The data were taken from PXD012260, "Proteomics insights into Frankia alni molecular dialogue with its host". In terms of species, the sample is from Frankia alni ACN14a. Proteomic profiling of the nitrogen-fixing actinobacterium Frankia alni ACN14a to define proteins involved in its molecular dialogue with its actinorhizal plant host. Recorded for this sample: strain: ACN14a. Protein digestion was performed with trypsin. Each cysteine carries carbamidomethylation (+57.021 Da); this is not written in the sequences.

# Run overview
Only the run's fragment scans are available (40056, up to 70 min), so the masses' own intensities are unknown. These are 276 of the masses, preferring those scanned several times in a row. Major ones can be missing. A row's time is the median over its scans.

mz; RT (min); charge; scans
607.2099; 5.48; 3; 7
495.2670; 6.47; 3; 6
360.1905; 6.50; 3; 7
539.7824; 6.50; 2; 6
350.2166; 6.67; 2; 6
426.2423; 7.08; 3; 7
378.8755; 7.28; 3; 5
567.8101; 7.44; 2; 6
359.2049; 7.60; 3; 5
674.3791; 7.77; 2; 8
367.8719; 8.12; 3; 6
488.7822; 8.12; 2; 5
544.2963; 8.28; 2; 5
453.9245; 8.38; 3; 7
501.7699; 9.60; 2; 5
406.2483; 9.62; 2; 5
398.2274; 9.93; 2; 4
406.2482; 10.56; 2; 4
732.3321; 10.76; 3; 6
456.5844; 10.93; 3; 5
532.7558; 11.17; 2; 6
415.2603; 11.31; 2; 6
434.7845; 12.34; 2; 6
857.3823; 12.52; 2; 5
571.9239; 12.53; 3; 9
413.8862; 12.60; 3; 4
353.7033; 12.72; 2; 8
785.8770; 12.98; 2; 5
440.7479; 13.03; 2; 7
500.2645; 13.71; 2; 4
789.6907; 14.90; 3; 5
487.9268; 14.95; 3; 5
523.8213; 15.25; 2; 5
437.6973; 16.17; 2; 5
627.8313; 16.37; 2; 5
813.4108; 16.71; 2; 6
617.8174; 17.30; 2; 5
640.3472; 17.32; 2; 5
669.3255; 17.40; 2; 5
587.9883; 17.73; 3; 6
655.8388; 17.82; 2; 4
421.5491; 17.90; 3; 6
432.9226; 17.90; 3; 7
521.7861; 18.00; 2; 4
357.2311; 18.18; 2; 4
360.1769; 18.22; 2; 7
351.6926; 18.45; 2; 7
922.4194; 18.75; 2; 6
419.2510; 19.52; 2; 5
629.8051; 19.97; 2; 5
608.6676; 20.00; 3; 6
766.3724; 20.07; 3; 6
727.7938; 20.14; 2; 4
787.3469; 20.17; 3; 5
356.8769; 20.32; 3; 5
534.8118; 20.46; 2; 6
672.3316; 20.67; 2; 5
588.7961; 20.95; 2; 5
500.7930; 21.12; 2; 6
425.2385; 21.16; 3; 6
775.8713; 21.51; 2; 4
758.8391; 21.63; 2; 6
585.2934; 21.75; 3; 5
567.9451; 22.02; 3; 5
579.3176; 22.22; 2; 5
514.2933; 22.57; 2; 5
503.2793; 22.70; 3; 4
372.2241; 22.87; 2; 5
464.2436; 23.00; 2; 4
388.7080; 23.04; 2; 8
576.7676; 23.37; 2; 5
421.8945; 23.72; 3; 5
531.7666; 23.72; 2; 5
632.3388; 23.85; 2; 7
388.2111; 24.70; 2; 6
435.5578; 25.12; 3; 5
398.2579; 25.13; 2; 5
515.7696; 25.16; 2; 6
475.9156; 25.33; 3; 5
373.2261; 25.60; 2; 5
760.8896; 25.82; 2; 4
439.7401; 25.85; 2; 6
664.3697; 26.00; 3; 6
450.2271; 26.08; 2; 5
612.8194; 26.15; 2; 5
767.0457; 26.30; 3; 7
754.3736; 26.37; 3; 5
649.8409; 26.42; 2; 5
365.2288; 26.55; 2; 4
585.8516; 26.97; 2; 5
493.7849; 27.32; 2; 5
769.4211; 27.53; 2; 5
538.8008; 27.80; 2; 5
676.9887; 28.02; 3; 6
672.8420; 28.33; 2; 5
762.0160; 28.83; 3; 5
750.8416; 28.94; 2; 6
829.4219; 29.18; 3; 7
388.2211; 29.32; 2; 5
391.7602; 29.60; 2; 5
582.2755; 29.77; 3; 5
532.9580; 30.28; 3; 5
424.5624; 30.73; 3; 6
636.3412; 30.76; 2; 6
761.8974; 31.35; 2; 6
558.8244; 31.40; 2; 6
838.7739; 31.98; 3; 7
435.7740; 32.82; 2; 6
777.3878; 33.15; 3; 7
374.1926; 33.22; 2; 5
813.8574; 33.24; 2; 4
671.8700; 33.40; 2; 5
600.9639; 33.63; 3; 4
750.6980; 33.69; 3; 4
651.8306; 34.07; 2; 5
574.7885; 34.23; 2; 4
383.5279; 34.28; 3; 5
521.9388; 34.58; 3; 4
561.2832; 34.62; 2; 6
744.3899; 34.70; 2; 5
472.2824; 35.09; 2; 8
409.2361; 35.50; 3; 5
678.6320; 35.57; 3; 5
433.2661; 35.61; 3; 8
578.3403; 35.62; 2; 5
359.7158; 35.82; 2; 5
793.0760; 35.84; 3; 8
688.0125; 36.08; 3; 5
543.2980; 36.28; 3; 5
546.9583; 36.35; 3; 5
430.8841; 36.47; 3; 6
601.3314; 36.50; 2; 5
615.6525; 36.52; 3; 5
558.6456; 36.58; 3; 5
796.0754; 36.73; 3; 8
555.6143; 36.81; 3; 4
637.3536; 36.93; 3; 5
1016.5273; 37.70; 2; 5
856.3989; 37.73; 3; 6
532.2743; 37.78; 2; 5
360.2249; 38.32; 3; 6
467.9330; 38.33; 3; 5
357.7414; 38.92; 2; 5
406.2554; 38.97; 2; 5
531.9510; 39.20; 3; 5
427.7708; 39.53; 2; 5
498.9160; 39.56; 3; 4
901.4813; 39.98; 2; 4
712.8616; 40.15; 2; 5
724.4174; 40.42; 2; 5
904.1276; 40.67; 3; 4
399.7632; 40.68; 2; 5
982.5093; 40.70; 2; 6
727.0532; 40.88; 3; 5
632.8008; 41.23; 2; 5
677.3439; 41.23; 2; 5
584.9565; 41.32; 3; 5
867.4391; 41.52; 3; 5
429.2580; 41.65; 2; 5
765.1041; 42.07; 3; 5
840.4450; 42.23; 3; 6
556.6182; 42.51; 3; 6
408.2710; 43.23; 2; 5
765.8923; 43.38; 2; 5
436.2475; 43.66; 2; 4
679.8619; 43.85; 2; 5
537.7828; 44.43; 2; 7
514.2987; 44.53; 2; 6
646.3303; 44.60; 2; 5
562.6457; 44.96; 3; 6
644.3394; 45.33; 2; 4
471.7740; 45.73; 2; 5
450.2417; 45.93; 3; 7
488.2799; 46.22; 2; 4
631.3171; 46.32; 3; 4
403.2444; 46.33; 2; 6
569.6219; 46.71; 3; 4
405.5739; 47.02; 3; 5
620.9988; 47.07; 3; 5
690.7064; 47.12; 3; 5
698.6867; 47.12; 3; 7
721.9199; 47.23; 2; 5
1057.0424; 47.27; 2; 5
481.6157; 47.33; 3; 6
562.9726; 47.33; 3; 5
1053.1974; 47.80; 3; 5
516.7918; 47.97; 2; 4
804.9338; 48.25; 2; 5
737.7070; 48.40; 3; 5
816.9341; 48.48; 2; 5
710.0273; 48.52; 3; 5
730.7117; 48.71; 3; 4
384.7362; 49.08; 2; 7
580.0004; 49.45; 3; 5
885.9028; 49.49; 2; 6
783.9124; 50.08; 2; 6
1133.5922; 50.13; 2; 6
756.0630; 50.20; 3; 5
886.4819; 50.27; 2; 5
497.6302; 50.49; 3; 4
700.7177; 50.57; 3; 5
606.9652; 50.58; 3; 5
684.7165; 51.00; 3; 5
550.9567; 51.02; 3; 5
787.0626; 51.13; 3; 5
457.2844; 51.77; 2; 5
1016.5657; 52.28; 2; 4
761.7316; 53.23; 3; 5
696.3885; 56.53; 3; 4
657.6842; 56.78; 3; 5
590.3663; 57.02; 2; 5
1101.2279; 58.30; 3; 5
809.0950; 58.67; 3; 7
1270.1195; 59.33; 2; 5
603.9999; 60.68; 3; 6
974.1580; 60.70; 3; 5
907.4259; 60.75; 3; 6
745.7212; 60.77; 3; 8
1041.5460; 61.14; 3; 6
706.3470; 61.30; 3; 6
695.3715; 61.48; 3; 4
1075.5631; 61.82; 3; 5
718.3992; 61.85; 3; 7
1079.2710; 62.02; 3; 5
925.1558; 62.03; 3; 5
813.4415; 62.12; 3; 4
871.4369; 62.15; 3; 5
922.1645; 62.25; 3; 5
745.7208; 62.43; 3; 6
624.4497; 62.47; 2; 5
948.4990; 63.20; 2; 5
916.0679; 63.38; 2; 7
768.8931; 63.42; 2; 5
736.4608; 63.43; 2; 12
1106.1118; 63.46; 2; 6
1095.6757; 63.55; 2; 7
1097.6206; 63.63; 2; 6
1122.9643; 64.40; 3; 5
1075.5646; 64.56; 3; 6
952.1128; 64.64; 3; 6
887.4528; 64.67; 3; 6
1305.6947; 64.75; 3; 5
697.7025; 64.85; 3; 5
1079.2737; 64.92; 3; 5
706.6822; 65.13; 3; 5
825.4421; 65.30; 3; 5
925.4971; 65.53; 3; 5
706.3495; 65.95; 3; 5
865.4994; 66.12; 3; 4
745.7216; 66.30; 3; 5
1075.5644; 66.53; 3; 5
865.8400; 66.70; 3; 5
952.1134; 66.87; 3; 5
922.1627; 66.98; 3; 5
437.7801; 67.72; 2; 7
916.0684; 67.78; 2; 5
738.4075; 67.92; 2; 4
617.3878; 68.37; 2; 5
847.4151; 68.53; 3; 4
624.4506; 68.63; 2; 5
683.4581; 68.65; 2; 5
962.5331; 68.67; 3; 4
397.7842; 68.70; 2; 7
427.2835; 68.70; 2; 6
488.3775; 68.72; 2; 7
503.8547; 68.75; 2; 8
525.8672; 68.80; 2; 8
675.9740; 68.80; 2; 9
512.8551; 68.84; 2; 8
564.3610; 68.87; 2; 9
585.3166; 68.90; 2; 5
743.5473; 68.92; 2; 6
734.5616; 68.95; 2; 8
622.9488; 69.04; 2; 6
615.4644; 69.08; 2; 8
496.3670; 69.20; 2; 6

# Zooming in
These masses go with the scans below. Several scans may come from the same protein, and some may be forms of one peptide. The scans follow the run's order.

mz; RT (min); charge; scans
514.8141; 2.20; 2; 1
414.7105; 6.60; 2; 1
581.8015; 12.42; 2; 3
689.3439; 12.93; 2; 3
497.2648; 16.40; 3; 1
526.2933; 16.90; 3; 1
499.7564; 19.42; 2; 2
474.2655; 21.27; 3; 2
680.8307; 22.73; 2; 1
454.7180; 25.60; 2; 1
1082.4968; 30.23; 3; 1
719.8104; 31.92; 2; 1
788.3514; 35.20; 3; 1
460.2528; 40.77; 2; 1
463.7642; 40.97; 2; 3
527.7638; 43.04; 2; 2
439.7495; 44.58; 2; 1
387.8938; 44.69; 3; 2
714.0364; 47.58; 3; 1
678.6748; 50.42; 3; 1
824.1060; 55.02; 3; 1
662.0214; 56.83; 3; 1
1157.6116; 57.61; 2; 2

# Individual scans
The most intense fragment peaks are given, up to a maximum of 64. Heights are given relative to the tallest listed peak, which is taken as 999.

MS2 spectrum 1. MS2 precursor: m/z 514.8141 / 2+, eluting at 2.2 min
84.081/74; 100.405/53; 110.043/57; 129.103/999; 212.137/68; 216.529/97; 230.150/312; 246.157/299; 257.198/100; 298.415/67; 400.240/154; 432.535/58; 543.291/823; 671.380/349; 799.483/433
ID: TKKKPAEAR
Est. probability: 0.99
Other candidates: nothing close
From: Tellurium resistance protein (FRAAL4961, Q0RFY7)
Identified fragments: 84.08: immonium K-NH3, 212.14: b2-H2O, 230.15: b2, 246.16: y2, 257.20: internal KK, 400.24: y7++, 543.29: y5, 671.38: y6, 799.48: y7

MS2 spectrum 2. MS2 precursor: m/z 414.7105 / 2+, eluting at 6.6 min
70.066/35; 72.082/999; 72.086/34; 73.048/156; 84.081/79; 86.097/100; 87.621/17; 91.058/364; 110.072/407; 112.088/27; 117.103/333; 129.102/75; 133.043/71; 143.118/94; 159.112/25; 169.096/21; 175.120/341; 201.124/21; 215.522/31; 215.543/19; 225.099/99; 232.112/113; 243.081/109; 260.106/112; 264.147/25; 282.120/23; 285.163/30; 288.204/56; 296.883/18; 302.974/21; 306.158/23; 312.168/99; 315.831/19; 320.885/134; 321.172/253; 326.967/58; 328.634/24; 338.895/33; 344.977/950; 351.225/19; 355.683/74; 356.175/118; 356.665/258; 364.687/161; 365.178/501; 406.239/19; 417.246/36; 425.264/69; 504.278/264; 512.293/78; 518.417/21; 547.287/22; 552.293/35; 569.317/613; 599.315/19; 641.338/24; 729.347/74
ID: VCGSHLR
Est. probability: 0.99
Other candidates: nothing close
From: Nucleotidyltransferase (FRAAL6649, Q0RBB4)
Identified fragments: 72.08: immonium V, 86.10: immonium L/I, 110.07: immonium H, 112.09: immonium R-NH3, 133.04: immonium C(cam), 175.12: y1, 225.10: internal SH, 232.11: a2, 260.11: b2, 282.12: internal GSH, 285.16: y5++, 288.20: y2, 356.18: y6-H2O++, 356.67: y6-NH3++, 365.18: y6++, 425.26: y3, 512.29: y4, 552.29: y5-NH3, 569.32: y5, 729.35: y6

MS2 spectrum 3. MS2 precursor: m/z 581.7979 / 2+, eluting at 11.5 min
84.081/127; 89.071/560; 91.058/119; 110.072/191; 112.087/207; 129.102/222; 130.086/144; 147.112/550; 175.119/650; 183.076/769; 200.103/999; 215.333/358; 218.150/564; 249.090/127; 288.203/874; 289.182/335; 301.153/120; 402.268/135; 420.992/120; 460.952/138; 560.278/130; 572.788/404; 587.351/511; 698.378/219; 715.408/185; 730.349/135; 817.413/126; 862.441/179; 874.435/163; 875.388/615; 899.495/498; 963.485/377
ID: AQTM[Oxidation]QGQLAAK
Est. probability: 0.99
Other candidates: nothing close
From: Tellurium resistance protein (FRAAL4961, Q0RFY7)
Identified fragments: 84.08: immonium K-NH3, 129.10: y1-H2O, 130.09: y1-NH3, 147.11: y1, 183.08: b2-NH3, 200.10: b2, 218.15: y2, 249.09: internal TM[Oxidation], 289.18: y3, 301.15: b3, 402.27: y4, 572.79: precursor-H2O++, 587.35: y6, 698.38: y7-NH3, 715.41: y7, 862.44: y8, 899.50: y9-CH4SO, 963.49: y9

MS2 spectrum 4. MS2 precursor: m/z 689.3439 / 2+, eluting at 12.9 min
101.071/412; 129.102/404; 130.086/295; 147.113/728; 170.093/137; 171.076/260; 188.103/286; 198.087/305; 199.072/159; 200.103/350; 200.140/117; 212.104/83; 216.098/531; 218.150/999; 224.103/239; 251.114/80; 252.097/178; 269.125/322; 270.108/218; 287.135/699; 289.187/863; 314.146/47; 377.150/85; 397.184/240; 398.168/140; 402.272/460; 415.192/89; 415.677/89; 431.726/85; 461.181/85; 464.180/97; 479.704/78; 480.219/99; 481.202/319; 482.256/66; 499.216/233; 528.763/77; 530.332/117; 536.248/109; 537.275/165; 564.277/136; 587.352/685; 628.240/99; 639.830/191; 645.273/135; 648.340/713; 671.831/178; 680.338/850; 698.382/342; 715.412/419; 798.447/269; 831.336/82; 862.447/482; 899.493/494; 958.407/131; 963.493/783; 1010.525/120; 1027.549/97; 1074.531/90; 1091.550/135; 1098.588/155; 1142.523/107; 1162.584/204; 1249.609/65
Relative to scan 3, this peptide measures about 215.09 Da heavier. The peaks in common include that scan's y1, y2, y3, y4, y6, y7, y8 and y9. Moved by the same mass: scan 3's b2 to 415.19 (b4 here).
ID: QSAQTM[Oxidation]QGQLAAK
Est. probability: 0.99
Other candidates: nothing close
From: Tellurium resistance protein (FRAAL4961, Q0RFY7)
Identified fragments: 101.07: a1, 129.10: y1-H2O, 130.09: y1-NH3, 147.11: y1, 188.10: a2, 198.09: b2-H2O, 199.07: b2-NH3, 200.10: internal AQ, 200.14: y2-H2O, 216.10: b2, 218.15: y2, 269.13: b3-H2O, 270.11: b3-NH3, 287.14: b3, 289.19: y3, 314.15: internal QGQ, 377.15: internal QTM[Oxidation], 397.18: b4-H2O, 398.17: b4-NH3, 402.27: y4, 415.19: b4, 431.73: y8++, 461.18: internal M[Oxidation]QGQ, 482.26: y9++, 499.22: b5-NH3, 530.33: y5, 537.28: y10-H2O++, 587.35: y6, 645.27: b6-H2O, 680.34: precursor-H2O++, 698.38: y7-NH3, 715.41: y7, 798.45: y8-CH4SO, 831.34: b8-NH3, 862.45: y8, 899.49: y9-CH4SO, 958.41: b9-H2O, 963.49: y9, 1027.55: y10-CH4SO, 1074.53: y10-NH3, 1091.55: y10, 1098.59: y11-CH4SO, 1142.52: b11-H2O, 1162.58: y11, 1249.61: y12

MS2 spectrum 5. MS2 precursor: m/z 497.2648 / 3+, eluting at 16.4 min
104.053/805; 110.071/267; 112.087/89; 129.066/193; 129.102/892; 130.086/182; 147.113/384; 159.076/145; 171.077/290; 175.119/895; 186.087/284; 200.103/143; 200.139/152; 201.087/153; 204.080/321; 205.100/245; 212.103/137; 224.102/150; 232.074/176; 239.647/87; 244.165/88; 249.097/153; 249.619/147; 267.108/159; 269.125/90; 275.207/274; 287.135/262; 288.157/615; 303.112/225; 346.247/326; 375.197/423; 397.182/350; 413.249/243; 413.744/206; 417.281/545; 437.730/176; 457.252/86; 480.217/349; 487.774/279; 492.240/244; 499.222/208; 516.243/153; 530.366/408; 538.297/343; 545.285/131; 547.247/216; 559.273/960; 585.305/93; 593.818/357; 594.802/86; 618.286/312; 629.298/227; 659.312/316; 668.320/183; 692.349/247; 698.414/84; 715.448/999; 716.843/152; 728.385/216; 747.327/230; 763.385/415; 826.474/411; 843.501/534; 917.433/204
Against scan 4, this peptide measures about 112.10 Da heavier. Shared peaks include scan 4's b3 and y1. Moved by the same mass, divided by the ion's charge: that scan's y8++ to 487.77 (y9++ here), y9++ to 538.30 (y10++ here).
ID: QSAQTMQGQLAAKK
Est. probability: 0.99
Other candidates: nothing close
From: Tellurium resistance protein (FRAAL4961, Q0RFY7)
Identified fragments: 104.05: immonium M, 129.10: y1-H2O, 130.09: y1-NH3, 147.11: y1, 269.13: b3-H2O, 275.21: y2, 287.14: b3, 346.25: y3, 397.18: b4-H2O, 413.74: y8-NH3++, 417.28: y4, 487.77: y9++, 499.22: b5-NH3, 516.24: b5, 530.37: y5, 538.30: y10++, 593.82: y11-NH3++, 698.41: y7-NH3, 715.45: y7, 826.47: y8-NH3, 843.50: y8
Apparently also in the isolation window: RFRDAVEAGDAER, charge 3, m/z 497.91; its peaks: 175.12: y1, 375.20: y3, 547.25: y5, 618.29: y6, 747.33: y7, 917.43: y9

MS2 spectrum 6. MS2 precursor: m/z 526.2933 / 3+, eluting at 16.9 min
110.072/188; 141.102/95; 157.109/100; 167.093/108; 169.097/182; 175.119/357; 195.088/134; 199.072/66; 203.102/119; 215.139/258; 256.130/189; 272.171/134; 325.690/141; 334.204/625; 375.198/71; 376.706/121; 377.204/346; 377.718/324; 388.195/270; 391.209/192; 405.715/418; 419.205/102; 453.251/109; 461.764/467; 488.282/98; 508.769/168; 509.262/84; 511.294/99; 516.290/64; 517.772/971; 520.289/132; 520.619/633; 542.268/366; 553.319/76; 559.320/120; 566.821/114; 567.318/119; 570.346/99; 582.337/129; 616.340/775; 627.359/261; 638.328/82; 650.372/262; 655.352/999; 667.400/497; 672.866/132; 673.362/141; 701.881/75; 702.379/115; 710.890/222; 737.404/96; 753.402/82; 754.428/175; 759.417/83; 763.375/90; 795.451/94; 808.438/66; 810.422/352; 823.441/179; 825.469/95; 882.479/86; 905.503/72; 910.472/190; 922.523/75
ID: RQEAGLPASPAARPR
Est. probability: 0.99
Other candidates: nothing close
From: carbonic anhydrase (FRAAL1222, Q0RRD7)
Identified fragments: 141.10: internal PA-CO, 157.11: y1-H2O, 169.10: internal PA, 175.12: y1, 256.13: internal PAS, 272.17: y2, 325.69: y6-NH3++, 334.20: y6++, 376.71: b7++, 377.72: y7++, 453.25: y9-NH3++, 461.76: y9++, 520.29: precursor-H2O+++, 520.62: precursor-NH3+++, 542.27: b5, 553.32: y5-NH3, 570.35: y5, 582.34: y12++, 627.36: a6, 638.33: b6-NH3, 650.37: y6-NH3, 655.35: b6, 667.40: y6, 701.88: b14++, 702.38: y14-NH3++, 710.89: y14++, 737.40: y7-NH3, 754.43: y7, 795.45: a8, 808.44: y8-NH3, 823.44: b8, 825.47: y8, 882.48: a9, 905.50: y9-NH3, 910.47: b9, 922.52: y9
Apparently also in the isolation window: EIGHGALAER, charge 2, m/z 526.78; its peaks: 375.20: y3, 488.28: y4, 559.32: y5, 616.34: y6, 753.40: y7, 810.42: y8

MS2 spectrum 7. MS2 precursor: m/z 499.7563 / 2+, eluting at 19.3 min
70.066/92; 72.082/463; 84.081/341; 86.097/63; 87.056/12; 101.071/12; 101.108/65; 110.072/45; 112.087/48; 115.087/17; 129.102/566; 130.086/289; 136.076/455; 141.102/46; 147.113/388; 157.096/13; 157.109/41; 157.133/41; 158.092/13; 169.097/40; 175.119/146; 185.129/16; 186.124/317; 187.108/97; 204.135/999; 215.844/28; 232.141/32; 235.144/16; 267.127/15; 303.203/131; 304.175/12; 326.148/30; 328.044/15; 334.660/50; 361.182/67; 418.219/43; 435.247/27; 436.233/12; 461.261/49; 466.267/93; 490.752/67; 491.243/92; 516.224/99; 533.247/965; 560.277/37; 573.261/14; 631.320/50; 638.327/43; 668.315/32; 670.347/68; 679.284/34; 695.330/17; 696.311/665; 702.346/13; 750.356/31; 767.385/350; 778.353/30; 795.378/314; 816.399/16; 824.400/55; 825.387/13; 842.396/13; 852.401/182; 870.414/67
ID: RFNDYVGK
Est. probability: 0.99
Other candidates: nothing close
From: Tellurium resistance protein (FRAAL4961, Q0RFY7)
Identified fragments: 72.08: immonium V, 84.08: immonium K-NH3, 87.06: immonium N, 101.11: immonium K, 112.09: immonium R-NH3, 129.10: y1-H2O, 130.09: y1-NH3, 136.08: immonium Y, 147.11: y1, 157.10: internal VG, 186.12: y2-H2O, 187.11: y2-NH3, 204.14: y2, 267.13: b4++, 303.20: y3, 304.18: b2, 418.22: b3, 466.27: y4, 490.75: precursor-H2O++, 491.24: precursor-NH3++, 516.22: b4-NH3, 533.25: b4, 668.32: a5, 679.28: b5-NH3, 695.33: y6, 696.31: b5, 767.39: a6, 778.35: b6-NH3, 795.38: b6, 824.40: y7-H2O, 825.39: y7-NH3, 842.40: y7, 852.40: b7

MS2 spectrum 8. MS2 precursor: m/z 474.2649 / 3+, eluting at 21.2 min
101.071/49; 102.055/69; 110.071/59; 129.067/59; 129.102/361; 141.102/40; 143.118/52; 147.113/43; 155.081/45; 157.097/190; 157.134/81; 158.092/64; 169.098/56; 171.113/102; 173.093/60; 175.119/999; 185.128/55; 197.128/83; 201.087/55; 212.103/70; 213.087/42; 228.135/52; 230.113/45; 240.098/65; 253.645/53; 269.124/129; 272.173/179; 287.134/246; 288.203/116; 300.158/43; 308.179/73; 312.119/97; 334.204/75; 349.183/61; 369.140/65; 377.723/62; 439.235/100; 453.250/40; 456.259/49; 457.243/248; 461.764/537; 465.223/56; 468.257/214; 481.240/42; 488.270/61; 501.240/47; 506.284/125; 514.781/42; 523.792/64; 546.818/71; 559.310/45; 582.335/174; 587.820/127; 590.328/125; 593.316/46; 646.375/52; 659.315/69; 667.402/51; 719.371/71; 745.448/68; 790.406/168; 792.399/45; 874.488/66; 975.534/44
Against scan 6, the neutral mass is about 156.09 Da lighter. Shared peaks include scan 6's y1, y2, y6, y6++, y7++, y9++ and y12++.
ID: QEAGLPASPAARPR
Est. probability: 0.90
Other candidates: nothing close
From: carbonic anhydrase (FRAAL1222, Q0RRD7)
Identified fragments: 101.07: a1, 102.06: immonium E, 129.07: internal AG, 141.10: internal PA-CO, 143.12: internal GL-CO, 158.09: y1-NH3, 169.10: internal PA, 171.11: internal GL, 173.09: internal EA-CO, 175.12: y1, 201.09: internal EA, 230.11: a2, 240.10: b2-H2O, 272.17: y2, 312.12: b3-NH3, 334.20: y6++, 369.14: b4-NH3, 377.72: y7++, 453.25: y9-NH3++, 461.76: y9++, 468.26: precursor-H2O+++, 481.24: b5-H2O, 546.82: y11++, 582.34: y12++, 667.40: y6

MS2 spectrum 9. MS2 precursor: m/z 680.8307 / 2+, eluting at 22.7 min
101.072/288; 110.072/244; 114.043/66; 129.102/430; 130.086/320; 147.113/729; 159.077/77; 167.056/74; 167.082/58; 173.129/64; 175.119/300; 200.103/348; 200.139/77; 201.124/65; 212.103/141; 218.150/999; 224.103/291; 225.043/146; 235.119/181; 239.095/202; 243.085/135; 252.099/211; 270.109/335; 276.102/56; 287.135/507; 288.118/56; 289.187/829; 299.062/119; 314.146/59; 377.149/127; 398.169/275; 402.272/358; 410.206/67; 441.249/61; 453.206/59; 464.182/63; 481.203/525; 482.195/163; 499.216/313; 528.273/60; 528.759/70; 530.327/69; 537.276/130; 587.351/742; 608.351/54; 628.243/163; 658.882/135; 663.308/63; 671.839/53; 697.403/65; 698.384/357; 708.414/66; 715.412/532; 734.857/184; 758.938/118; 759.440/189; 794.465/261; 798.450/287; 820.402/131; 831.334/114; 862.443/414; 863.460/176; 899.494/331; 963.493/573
Compared with scan 4, the neutral mass is about 17.03 Da lighter. The peaks in common include scan 4's y2, y3, y4, y5, y6, y7, y8 and y9. Shifted by that mass: that scan's b3 to 270.11, b4 to 398.17.
ID: [Gln->pyro-Glu]-QSAQTM[Oxidation]QGQLAAK
Est. probability: 0.99
Other candidates: nothing close
From: Tellurium resistance protein (FRAAL4961, Q0RFY7)
Identified fragments: 101.07: immonium Q, 129.10: y1-H2O, 130.09: y1-NH3, 147.11: y1, 159.08: internal SA, 200.10: internal AQ, 200.14: y2-H2O, 201.12: y2-NH3, 218.15: y2, 252.10: b3-H2O, 270.11: b3, 276.10: internal M[Oxidation]Q, 287.14: internal SAQ, 289.19: y3, 314.15: internal QGQ, 377.15: internal QTM[Oxidation], 398.17: b4, 402.27: y4, 481.20: b5-H2O, 499.22: b5, 530.33: y5, 537.28: y10-H2O++, 587.35: y6, 628.24: b6-H2O, 698.38: y7-NH3, 715.41: y7, 798.45: y8-CH4SO, 831.33: b8, 862.44: y8, 899.49: y9-CH4SO, 963.49: y9

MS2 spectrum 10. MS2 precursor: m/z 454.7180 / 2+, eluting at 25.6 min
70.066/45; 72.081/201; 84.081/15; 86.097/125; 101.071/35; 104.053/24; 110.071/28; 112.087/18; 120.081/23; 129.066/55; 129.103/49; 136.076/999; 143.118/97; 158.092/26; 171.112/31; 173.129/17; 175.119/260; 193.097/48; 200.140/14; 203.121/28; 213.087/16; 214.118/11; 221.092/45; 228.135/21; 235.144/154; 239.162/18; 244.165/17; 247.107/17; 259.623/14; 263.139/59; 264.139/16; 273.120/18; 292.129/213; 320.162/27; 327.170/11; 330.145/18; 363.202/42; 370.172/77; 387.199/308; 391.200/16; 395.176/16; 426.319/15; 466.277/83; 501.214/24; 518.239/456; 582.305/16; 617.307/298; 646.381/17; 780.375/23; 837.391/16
ID: AGYVMPDR
Est. probability: 0.99
Other candidates: nothing close
From: Nucleotidyltransferase (FRAAL6649, Q0RBB4)
Identified fragments: 70.07: immonium P, 72.08: immonium V, 101.07: a2, 104.05: immonium M, 112.09: immonium R-NH3, 129.07: b2, 136.08: immonium Y, 158.09: y1-NH3, 175.12: y1, 193.10: internal GY-CO, 213.09: internal PD, 221.09: internal GY, 235.14: internal YV-CO, 259.62: y4++, 263.14: internal YV, 273.12: y2-NH3, 292.13: b3, 320.16: internal GYV, 363.20: a4, 370.17: y3-NH3, 387.20: y3, 391.20: b4, 501.21: y4-NH3, 518.24: y4, 617.31: y5, 780.38: y6, 837.39: y7

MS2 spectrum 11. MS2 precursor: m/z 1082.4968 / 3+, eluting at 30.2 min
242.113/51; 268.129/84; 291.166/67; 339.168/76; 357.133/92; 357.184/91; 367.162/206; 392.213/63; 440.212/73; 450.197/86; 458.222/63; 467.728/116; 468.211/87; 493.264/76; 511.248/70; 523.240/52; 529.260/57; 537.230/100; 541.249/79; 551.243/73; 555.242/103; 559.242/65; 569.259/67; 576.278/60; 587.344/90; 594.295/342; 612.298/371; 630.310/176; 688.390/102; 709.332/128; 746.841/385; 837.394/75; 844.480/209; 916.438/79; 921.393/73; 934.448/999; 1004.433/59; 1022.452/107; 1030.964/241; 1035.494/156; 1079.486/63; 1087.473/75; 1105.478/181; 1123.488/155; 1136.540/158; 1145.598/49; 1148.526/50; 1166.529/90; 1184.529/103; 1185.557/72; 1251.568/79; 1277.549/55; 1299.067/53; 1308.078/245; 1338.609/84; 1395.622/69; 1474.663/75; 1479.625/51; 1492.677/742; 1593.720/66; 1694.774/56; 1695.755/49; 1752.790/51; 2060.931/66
ID: unidentified

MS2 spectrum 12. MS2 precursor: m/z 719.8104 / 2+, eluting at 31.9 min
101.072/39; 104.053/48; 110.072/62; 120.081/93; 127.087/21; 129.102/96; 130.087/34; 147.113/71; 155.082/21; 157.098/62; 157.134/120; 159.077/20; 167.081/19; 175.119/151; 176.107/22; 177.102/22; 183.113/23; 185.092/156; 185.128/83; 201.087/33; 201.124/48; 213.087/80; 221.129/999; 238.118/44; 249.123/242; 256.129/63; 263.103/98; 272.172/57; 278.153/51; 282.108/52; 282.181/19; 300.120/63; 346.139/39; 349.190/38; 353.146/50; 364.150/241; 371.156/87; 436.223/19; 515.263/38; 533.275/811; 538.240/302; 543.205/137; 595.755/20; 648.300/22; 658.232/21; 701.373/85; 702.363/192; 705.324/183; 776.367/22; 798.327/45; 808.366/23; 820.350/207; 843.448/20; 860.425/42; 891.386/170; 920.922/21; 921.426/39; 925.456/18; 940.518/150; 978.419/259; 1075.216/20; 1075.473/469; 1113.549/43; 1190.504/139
ID: TFDPSADGDPSAMK
Est. probability: 0.99
Other candidates: nothing close
From: Phytase-like domain-containing protein (FRAAL1518, Q0RQK0)
Identified fragments: 104.05: immonium M, 120.08: immonium F, 129.10: y1-H2O, 130.09: y1-NH3, 147.11: y1, 157.10: internal PS-CO, 159.08: internal SA, 167.08: internal PS-H2O, 185.09: internal PS, 213.09: internal DP, 221.13: a2, 238.12: internal PSA-H2O, 249.12: b2, 256.13: internal PSA, 263.10: internal FD, 278.15: y2, 282.11: internal DPS-H2O, 300.12: internal DPS, 346.14: b3-H2O, 349.19: y3, 364.15: b3, 371.16: internal DPSA, 436.22: y4, 515.26: y5-H2O, 533.28: y5, 538.24: y11++, 543.21: internal PSADGD, 595.76: y12++, 648.30: y6, 705.32: y7, 820.35: y8, 891.39: y9, 978.42: y10, 1075.47: y11, 1190.50: y12

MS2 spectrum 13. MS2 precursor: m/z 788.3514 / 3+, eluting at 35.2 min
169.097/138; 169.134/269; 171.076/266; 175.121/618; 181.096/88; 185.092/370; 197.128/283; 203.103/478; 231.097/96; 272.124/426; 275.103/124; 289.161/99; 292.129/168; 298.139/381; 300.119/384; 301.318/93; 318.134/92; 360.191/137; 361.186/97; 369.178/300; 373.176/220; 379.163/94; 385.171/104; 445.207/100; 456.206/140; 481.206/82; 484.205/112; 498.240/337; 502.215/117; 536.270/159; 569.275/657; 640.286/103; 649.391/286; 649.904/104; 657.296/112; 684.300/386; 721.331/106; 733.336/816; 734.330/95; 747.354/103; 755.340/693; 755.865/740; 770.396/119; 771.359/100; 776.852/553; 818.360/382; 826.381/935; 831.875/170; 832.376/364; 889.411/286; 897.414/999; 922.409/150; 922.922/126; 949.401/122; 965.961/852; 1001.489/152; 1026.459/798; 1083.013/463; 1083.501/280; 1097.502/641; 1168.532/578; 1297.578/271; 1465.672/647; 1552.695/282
ID: TTSTEYQSPAEAAEAAADAHADR
Est. probability: 0.99
Other candidates: nothing close
From: carbonic anhydrase (FRAAL1222, Q0RRD7)
Identified fragments: 169.10: internal PA, 175.12: y1, 181.10: y3++, 185.09: b2-H2O, 203.10: b2, 231.10: internal TE, 272.12: b3-H2O, 292.13: internal YQ, 298.14: internal PAE, 361.19: y3, 369.18: internal PAEA, 373.18: b4-H2O, 379.16: internal YQS, 385.17: internal SPAE, 481.21: y4-NH3, 498.24: y4, 502.22: b5-H2O, 569.28: y5, 640.29: y13-H2O++, 684.30: y6, 733.34: y15++, 755.34: y7, 776.85: y16++, 826.38: y8, 831.88: y17-H2O++, 832.38: y17-NH3++, 897.41: y9, 922.41: y18++, 1026.46: y10, 1097.50: y11, 1168.53: y12, 1297.58: y13, 1465.67: y15, 1552.70: y16

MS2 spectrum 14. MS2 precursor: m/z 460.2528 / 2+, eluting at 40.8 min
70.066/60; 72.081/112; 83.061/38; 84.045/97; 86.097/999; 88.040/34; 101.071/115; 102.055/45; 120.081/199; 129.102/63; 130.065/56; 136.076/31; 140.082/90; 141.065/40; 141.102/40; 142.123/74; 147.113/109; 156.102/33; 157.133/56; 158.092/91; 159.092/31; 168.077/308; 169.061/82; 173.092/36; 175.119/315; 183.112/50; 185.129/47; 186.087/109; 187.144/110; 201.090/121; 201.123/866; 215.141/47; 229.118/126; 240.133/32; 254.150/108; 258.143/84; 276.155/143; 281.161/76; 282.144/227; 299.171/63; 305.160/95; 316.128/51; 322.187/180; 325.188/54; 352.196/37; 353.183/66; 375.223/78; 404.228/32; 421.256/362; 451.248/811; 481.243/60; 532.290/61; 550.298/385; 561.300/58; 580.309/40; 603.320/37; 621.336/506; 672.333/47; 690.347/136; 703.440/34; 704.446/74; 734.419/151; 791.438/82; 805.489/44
ID: QGLAEVFR
Est. probability: 0.99
Other candidates: nothing close
From: Nucleotidyltransferase (FRAAL6649, Q0RBB4)
Identified fragments: 72.08: immonium V, 84.05: immonium E-H2O, 86.10: immonium L/I, 101.07: a1, 102.06: immonium E, 120.08: immonium F, 157.13: internal LA-CO, 158.09: a2, 168.08: b2-H2O, 169.06: b2-NH3, 175.12: y1, 185.13: internal LA, 186.09: b2, 201.12: internal EV-CO, 229.12: internal EV, 281.16: b3-H2O, 282.14: b3-NH3, 299.17: b3, 305.16: y2-NH3, 322.19: y2, 352.20: b4-H2O, 353.18: b4-NH3, 404.23: y3-NH3, 421.26: y3, 451.25: precursor-H2O++, 481.24: b5-H2O, 532.29: y4-H2O, 550.30: y4, 580.31: b6-H2O, 603.32: y5-H2O, 621.34: y5, 734.42: y6, 791.44: y7

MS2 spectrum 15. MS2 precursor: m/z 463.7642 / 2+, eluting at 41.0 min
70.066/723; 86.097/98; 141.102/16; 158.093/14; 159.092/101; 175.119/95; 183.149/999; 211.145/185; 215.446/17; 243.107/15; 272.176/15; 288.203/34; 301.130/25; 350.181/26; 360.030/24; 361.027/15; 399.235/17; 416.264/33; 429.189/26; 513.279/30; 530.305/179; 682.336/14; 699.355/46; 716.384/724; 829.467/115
ID: PIWNQLR
Est. probability: 0.99
Other candidates: nothing close
From: Tellurium resistance protein (FRAAL4961, Q0RFY7)
Identified fragments: 70.07: immonium P, 86.10: immonium L/I, 158.09: y1-NH3, 159.09: immonium W, 175.12: y1, 183.15: a2, 211.15: b2, 243.11: internal NQ, 288.20: y2, 301.13: internal WN, 350.18: y5-NH3++, 399.24: y3-NH3, 416.26: y3, 429.19: internal WNQ, 513.28: y4-NH3, 530.31: y4, 699.36: y5-NH3, 716.38: y5, 829.47: y6

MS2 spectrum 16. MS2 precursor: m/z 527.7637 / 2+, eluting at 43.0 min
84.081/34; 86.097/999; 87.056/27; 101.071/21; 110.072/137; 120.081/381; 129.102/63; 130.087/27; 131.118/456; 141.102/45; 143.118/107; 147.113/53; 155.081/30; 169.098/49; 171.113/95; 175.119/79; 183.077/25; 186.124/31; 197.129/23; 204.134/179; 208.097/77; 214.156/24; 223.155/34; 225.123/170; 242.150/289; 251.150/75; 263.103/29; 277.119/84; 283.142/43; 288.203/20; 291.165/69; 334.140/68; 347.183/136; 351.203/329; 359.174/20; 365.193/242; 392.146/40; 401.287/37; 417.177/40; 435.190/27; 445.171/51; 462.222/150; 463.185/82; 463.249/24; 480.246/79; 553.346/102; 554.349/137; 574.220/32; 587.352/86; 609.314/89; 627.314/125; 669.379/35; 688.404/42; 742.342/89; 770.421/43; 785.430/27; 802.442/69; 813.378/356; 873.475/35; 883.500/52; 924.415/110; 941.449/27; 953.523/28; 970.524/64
ID: LQADFEFGK
Est. probability: 0.99
Other candidates: nothing close
From: Tellurium resistance protein (FRAAL4961, Q0RFY7)
Identified fragments: 84.08: immonium K-NH3, 86.10: immonium L/I, 101.07: immonium Q, 120.08: immonium F, 129.10: y1-H2O, 130.09: y1-NH3, 147.11: y1, 186.12: y2-H2O, 204.13: y2, 214.16: a2, 225.12: b2-NH3, 242.15: b2, 263.10: internal DF, 277.12: internal FE, 334.14: internal ADF, 351.20: y3, 392.15: internal DFE, 462.22: y8-H2O++, 463.19: internal ADFE, 480.25: y4, 627.31: y5, 742.34: y6, 813.38: y7, 924.42: y8-NH3

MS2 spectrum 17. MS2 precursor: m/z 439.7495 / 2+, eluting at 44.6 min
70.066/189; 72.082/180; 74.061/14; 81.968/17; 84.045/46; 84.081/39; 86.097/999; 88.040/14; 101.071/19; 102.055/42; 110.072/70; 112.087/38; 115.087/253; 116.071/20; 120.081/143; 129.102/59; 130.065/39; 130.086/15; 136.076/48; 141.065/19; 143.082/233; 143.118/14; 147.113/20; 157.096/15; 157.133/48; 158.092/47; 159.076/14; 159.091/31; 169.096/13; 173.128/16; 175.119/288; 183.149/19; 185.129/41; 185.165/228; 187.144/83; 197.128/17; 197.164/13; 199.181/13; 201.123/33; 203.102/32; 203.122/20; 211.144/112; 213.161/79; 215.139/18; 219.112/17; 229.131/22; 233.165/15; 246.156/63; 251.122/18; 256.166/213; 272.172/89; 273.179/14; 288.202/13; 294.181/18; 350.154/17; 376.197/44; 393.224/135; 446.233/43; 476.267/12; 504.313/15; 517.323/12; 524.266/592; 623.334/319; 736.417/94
ID: AALVMFAR
Est. probability: 0.99
Other candidates: nothing close
From: Uncharacterized protein (FRAAL6294, Q0RCB0)
Identified fragments: 72.08: immonium V, 86.10: immonium L/I, 112.09: immonium R-NH3, 115.09: a2, 120.08: immonium F, 143.08: b2, 157.13: internal AL-CO, 158.09: y1-NH3, 175.12: y1, 185.13: internal AL, 185.17: internal LV-CO, 213.16: internal LV, 219.11: internal FA, 229.13: y2-NH3, 246.16: y2, 256.17: b3, 350.15: internal MFA, 376.20: y3-NH3, 393.22: y3, 524.27: y4, 623.33: y5, 736.42: y6

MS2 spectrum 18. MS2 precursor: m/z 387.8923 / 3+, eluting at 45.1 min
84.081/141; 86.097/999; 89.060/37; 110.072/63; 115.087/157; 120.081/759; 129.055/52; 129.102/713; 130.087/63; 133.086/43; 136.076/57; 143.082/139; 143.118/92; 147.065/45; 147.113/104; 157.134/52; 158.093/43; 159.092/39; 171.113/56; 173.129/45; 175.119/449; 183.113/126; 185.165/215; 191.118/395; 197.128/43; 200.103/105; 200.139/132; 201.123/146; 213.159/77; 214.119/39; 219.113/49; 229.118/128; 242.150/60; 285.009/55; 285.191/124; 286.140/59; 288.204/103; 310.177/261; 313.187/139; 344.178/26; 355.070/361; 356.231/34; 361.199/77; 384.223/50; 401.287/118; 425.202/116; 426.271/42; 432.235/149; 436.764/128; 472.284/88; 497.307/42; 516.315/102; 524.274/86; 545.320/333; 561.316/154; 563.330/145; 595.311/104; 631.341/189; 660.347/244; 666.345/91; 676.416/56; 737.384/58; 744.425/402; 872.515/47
ID: AFAKLDDLIR
Est. probability: 0.99
Other candidates: nothing close
From: Nucleotidyltransferase (FRAAL6649, Q0RBB4)
Identified fragments: 84.08: immonium K-NH3, 86.10: immonium L/I, 120.08: immonium F, 158.09: y1-NH3, 175.12: y1, 191.12: a2, 200.14: internal AK, 201.12: internal LD-CO, 219.11: b2, 229.12: internal LD, 288.20: y2, 401.29: y3, 436.76: y7++, 472.28: y8++, 516.32: y4, 631.34: y5, 744.43: y6, 872.52: y7

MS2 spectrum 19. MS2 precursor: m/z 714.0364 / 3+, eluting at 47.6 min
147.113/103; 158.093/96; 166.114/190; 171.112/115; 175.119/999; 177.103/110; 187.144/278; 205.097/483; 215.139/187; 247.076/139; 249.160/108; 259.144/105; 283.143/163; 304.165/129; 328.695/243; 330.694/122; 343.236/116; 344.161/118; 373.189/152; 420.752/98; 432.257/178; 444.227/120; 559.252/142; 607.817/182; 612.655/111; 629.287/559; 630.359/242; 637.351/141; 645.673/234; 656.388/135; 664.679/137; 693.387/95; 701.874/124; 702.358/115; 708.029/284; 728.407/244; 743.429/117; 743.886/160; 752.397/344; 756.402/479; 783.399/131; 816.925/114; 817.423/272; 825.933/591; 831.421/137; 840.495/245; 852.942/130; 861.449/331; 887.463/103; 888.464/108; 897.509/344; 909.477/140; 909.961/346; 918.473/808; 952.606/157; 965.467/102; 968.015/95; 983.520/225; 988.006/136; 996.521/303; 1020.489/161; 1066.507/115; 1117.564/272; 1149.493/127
ID: unknown

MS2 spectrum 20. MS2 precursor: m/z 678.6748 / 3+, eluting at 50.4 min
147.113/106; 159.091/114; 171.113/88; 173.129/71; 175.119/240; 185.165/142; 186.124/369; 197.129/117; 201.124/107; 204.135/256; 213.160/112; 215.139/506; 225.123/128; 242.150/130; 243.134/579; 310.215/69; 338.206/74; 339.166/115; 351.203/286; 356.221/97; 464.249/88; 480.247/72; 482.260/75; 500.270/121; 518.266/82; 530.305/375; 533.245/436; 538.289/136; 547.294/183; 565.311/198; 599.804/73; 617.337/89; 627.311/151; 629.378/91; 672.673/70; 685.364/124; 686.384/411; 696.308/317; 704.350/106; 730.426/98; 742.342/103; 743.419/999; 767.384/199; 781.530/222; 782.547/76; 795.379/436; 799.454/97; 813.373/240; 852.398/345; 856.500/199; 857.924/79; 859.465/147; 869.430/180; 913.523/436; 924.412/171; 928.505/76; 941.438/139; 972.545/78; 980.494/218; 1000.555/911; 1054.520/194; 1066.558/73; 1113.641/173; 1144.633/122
Relative to scan 16, the neutral mass is about 979.49 Da heavier. The peaks in common include scan 16's y1, y2, y3, y4, y5, y6 and y7.
ID: RFNDYVGKLQADFEFGK
Est. probability: 0.99
Other candidates: nothing close
From: Tellurium resistance protein (FRAAL4961, Q0RFY7)
Identified fragments: 147.11: y1, 186.12: y2-H2O, 204.14: y2, 351.20: y3, 480.25: y4, 533.25: b4, 538.29: b9-H2O++, 547.29: b9++, 627.31: y5, 672.67: precursor-H2O+++, 696.31: b5, 704.35: b12++, 742.34: y6, 767.38: a6, 795.38: b6, 813.37: y7, 852.40: b7, 924.41: y8-NH3, 941.44: y8, 980.49: b8, 1054.52: y9

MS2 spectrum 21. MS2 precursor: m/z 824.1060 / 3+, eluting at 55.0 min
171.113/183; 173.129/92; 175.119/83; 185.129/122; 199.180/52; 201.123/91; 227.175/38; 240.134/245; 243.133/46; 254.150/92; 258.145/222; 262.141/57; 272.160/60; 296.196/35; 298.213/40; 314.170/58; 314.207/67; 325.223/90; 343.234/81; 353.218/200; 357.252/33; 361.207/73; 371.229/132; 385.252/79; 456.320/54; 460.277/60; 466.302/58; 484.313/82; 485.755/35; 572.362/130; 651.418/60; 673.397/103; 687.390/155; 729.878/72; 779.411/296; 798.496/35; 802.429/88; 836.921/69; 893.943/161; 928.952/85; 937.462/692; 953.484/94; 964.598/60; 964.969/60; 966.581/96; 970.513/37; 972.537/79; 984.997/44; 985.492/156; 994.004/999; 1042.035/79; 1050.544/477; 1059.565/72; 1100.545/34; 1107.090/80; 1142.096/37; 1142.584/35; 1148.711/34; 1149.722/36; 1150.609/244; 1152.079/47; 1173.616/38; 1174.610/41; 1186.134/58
ID: VASLIISNDVLNNFPADDLQRR
Est. probability: 0.99
Other candidates: nothing close
From: Tellurium resistance protein (FRAAL4961, Q0RFY7)
Identified fragments: 171.11: b2, 173.13: internal SL-CO, 175.12: y1, 199.18: internal LI-CO, 201.12: internal SL, 227.18: internal LI, 240.13: b3-H2O, 254.15: internal ASL-H2O, 258.15: b3, 272.16: internal ASL, 296.20: internal SLI-H2O, 314.21: internal SLI, 343.23: a4, 353.22: b4-H2O, 371.23: b4, 456.32: a5, 466.30: b5-H2O, 484.31: b5, 485.76: y8++, 572.36: y4, 687.39: y5, 729.88: y12++, 779.41: y13++, 836.92: y14++, 893.94: y15++, 928.95: y16-NH3++, 937.46: y16++, 953.48: y8-NH3, 970.51: y8, 985.00: y17-H2O++, 985.49: y17-NH3++, 994.00: y17++, 1042.04: y18-NH3++, 1050.54: y18++, 1100.55: y9-NH3, 1107.09: y19++, 1142.10: y20-NH3++, 1150.61: y20++
Apparently also in the isolation window: LALEAPIKQIAFNSGLEGGVVVDK, charge 3, m/z 823.47; its peaks: 185.13: b2, 262.14: y2, 298.21: b3, 361.21: y3, 460.28: y4, 802.43: y8, 972.54: y10, 1059.57: y11, 1148.71: b11, 1173.62: y12

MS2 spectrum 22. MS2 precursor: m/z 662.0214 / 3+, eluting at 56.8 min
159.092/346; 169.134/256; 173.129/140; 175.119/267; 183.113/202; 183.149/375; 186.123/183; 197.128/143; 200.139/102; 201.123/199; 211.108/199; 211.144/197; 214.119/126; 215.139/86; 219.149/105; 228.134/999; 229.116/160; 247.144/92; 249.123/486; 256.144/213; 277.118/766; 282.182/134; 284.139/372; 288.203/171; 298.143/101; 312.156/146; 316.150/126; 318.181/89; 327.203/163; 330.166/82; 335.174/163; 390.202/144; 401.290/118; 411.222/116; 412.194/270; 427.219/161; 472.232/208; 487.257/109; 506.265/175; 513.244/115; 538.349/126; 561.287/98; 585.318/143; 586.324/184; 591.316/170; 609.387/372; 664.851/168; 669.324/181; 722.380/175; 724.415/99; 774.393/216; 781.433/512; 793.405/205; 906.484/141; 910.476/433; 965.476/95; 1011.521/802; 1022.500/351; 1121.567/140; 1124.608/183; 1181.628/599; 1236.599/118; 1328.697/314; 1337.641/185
ID: INVESLFGLTEGDAHILR
Est. probability: 0.99
Other candidates: nothing close
From: carbonic anhydrase (FRAAL1222, Q0RRD7)
Identified fragments: 173.13: internal SL-CO, 175.12: y1, 183.11: internal SL-H2O, 186.12: internal NV-CO, 197.13: internal LT-H2O, 200.14: a2, 201.12: internal SL, 211.11: b2-NH3, 214.12: internal NV, 215.14: internal LT, 228.13: b2, 229.12: internal VE, 288.20: y2, 312.16: internal ESL-H2O, 316.15: internal VES, 318.18: internal LFG, 327.20: b3, 330.17: internal ESL, 401.29: y3, 506.27: y9++, 538.35: y4, 591.32: y11++, 609.39: y5, 664.85: y12++, 724.42: y6, 781.43: y7, 910.48: y8, 1011.52: y9, 1124.61: y10, 1181.63: y11, 1328.70: y12

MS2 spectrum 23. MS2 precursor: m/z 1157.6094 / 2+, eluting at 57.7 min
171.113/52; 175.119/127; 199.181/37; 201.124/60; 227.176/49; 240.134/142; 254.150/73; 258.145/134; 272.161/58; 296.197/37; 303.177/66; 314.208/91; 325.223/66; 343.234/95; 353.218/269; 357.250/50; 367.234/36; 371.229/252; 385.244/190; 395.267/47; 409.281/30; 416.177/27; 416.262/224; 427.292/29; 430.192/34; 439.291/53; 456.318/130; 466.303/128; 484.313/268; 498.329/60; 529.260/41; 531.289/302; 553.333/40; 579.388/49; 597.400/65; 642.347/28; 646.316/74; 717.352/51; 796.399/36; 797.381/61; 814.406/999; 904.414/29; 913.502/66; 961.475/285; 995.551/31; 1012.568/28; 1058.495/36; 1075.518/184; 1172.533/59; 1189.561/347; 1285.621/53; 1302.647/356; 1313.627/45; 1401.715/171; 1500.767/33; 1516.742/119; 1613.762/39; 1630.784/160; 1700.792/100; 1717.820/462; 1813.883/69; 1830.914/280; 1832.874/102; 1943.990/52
Relative to scan 21, this peptide measures about 156.09 Da lighter. The peaks in common include that scan's b2, b3, b4, b5 and y1. Moved by the same mass: that scan's y4 to 416.26 (y3 here), y5 to 531.29 (y4 here), y8 to 814.41 (y7 here).
ID: VASLIISNDVLNNFPADDLQR
Est. probability: 0.99
Other candidates: nothing close
From: Tellurium resistance protein (FRAAL4961, Q0RFY7)
Identified fragments: 171.11: b2, 175.12: y1, 199.18: internal LI-CO, 201.12: internal SL, 227.18: internal LI, 240.13: b3-H2O, 254.15: internal ASL-H2O, 258.15: b3, 272.16: internal ASL, 296.20: internal SLI-H2O, 303.18: y2, 314.21: internal SLI, 343.23: a4, 353.22: b4-H2O, 371.23: b4, 385.24: internal ASLI, 416.18: internal SNDV, 416.26: y3, 427.29: internal SLII, 430.19: internal ISND, 456.32: a5, 466.30: b5-H2O, 484.31: b5, 531.29: y4, 579.39: b6-H2O, 597.40: b6, 646.32: y5, 717.35: y6, 796.40: y7-H2O, 797.38: y7-NH3, 814.41: y7, 913.50: b9, 961.48: y8, 1012.57: b10, 1058.50: y9-NH3, 1075.52: y9, 1172.53: y10-NH3, 1189.56: y10, 1285.62: y11-NH3, 1302.65: y11, 1401.72: y12, 1516.74: y13, 1613.76: y14-NH3, 1630.78: y14, 1700.79: y15-NH3, 1717.82: y15, 1813.88: y16-NH3, 1830.91: y16, 1943.99: y17

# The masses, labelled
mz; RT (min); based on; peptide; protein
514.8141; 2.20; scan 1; TKKKPAEAR; Tellurium resistance protein (Q0RFY7)
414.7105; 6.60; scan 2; VCGSHLR; Nucleotidyltransferase (Q0RBB4)
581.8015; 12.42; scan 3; AQTM[Oxidation]QGQLAAK; Tellurium resistance protein (Q0RFY7)
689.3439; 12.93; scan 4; QSAQTM[Oxidation]QGQLAAK; Tellurium resistance protein (Q0RFY7)
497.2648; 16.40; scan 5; QSAQTMQGQLAAKK; Tellurium resistance protein (Q0RFY7)
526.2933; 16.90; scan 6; RQEAGLPASPAARPR; carbonic anhydrase (Q0RRD7)
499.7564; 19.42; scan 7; RFNDYVGK; Tellurium resistance protein (Q0RFY7)
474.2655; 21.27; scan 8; QEAGLPASPAARPR; carbonic anhydrase (Q0RRD7)
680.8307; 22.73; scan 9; [Gln->pyro-Glu]-QSAQTM[Oxidation]QGQLAAK; Tellurium resistance protein (Q0RFY7)
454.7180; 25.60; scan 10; AGYVMPDR; Nucleotidyltransferase (Q0RBB4)
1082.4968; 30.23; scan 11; unlabelled; -
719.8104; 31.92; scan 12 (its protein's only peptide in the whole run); TFDPSADGDPSAMK; Phytase-like domain-containing protein (Q0RQK0) (rests on one peptide)
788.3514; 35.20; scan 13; TTSTEYQSPAEAAEAAADAHADR; carbonic anhydrase (Q0RRD7)
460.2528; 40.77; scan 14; QGLAEVFR; Nucleotidyltransferase (Q0RBB4)
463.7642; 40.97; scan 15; PIWNQLR; Tellurium resistance protein (Q0RFY7)
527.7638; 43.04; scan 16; LQADFEFGK; Tellurium resistance protein (Q0RFY7)
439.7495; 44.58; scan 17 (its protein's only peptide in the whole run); AALVMFAR; Uncharacterized protein (Q0RCB0) (rests on one peptide)
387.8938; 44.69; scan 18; AFAKLDDLIR; Nucleotidyltransferase (Q0RBB4)
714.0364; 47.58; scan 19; unlabelled; -
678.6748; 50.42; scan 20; RFNDYVGKLQADFEFGK; Tellurium resistance protein (Q0RFY7)
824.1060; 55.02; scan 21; VASLIISNDVLNNFPADDLQRR; Tellurium resistance protein (Q0RFY7)
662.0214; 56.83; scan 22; INVESLFGLTEGDAHILR; carbonic anhydrase (Q0RRD7)
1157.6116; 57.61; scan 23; VASLIISNDVLNNFPADDLQR; Tellurium resistance protein (Q0RFY7)

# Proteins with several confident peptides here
- Scans 1, 3, 4, 5, 7, 9, 15, 16, 20, 21 and 23: 10 peptides of Tellurium resistance protein (FRAAL4961, Q0RFY7). These scans cover residues 2-22, 56-93 and 103-111 of its 151 residues.
- Scans 2, 10, 14 and 18: 4 peptides of Nucleotidyltransferase (FRAAL6649, Q0RBB4). These scans cover residues 76-85, 205-212, 248-254 and 275-282 of its 355 residues.
- Scans 6, 8, 13 and 22: 4 peptides of carbonic anhydrase (FRAAL1222, Q0RRD7). These scans cover residues 2-24, 52-66 and 79-96 of its 202 residues.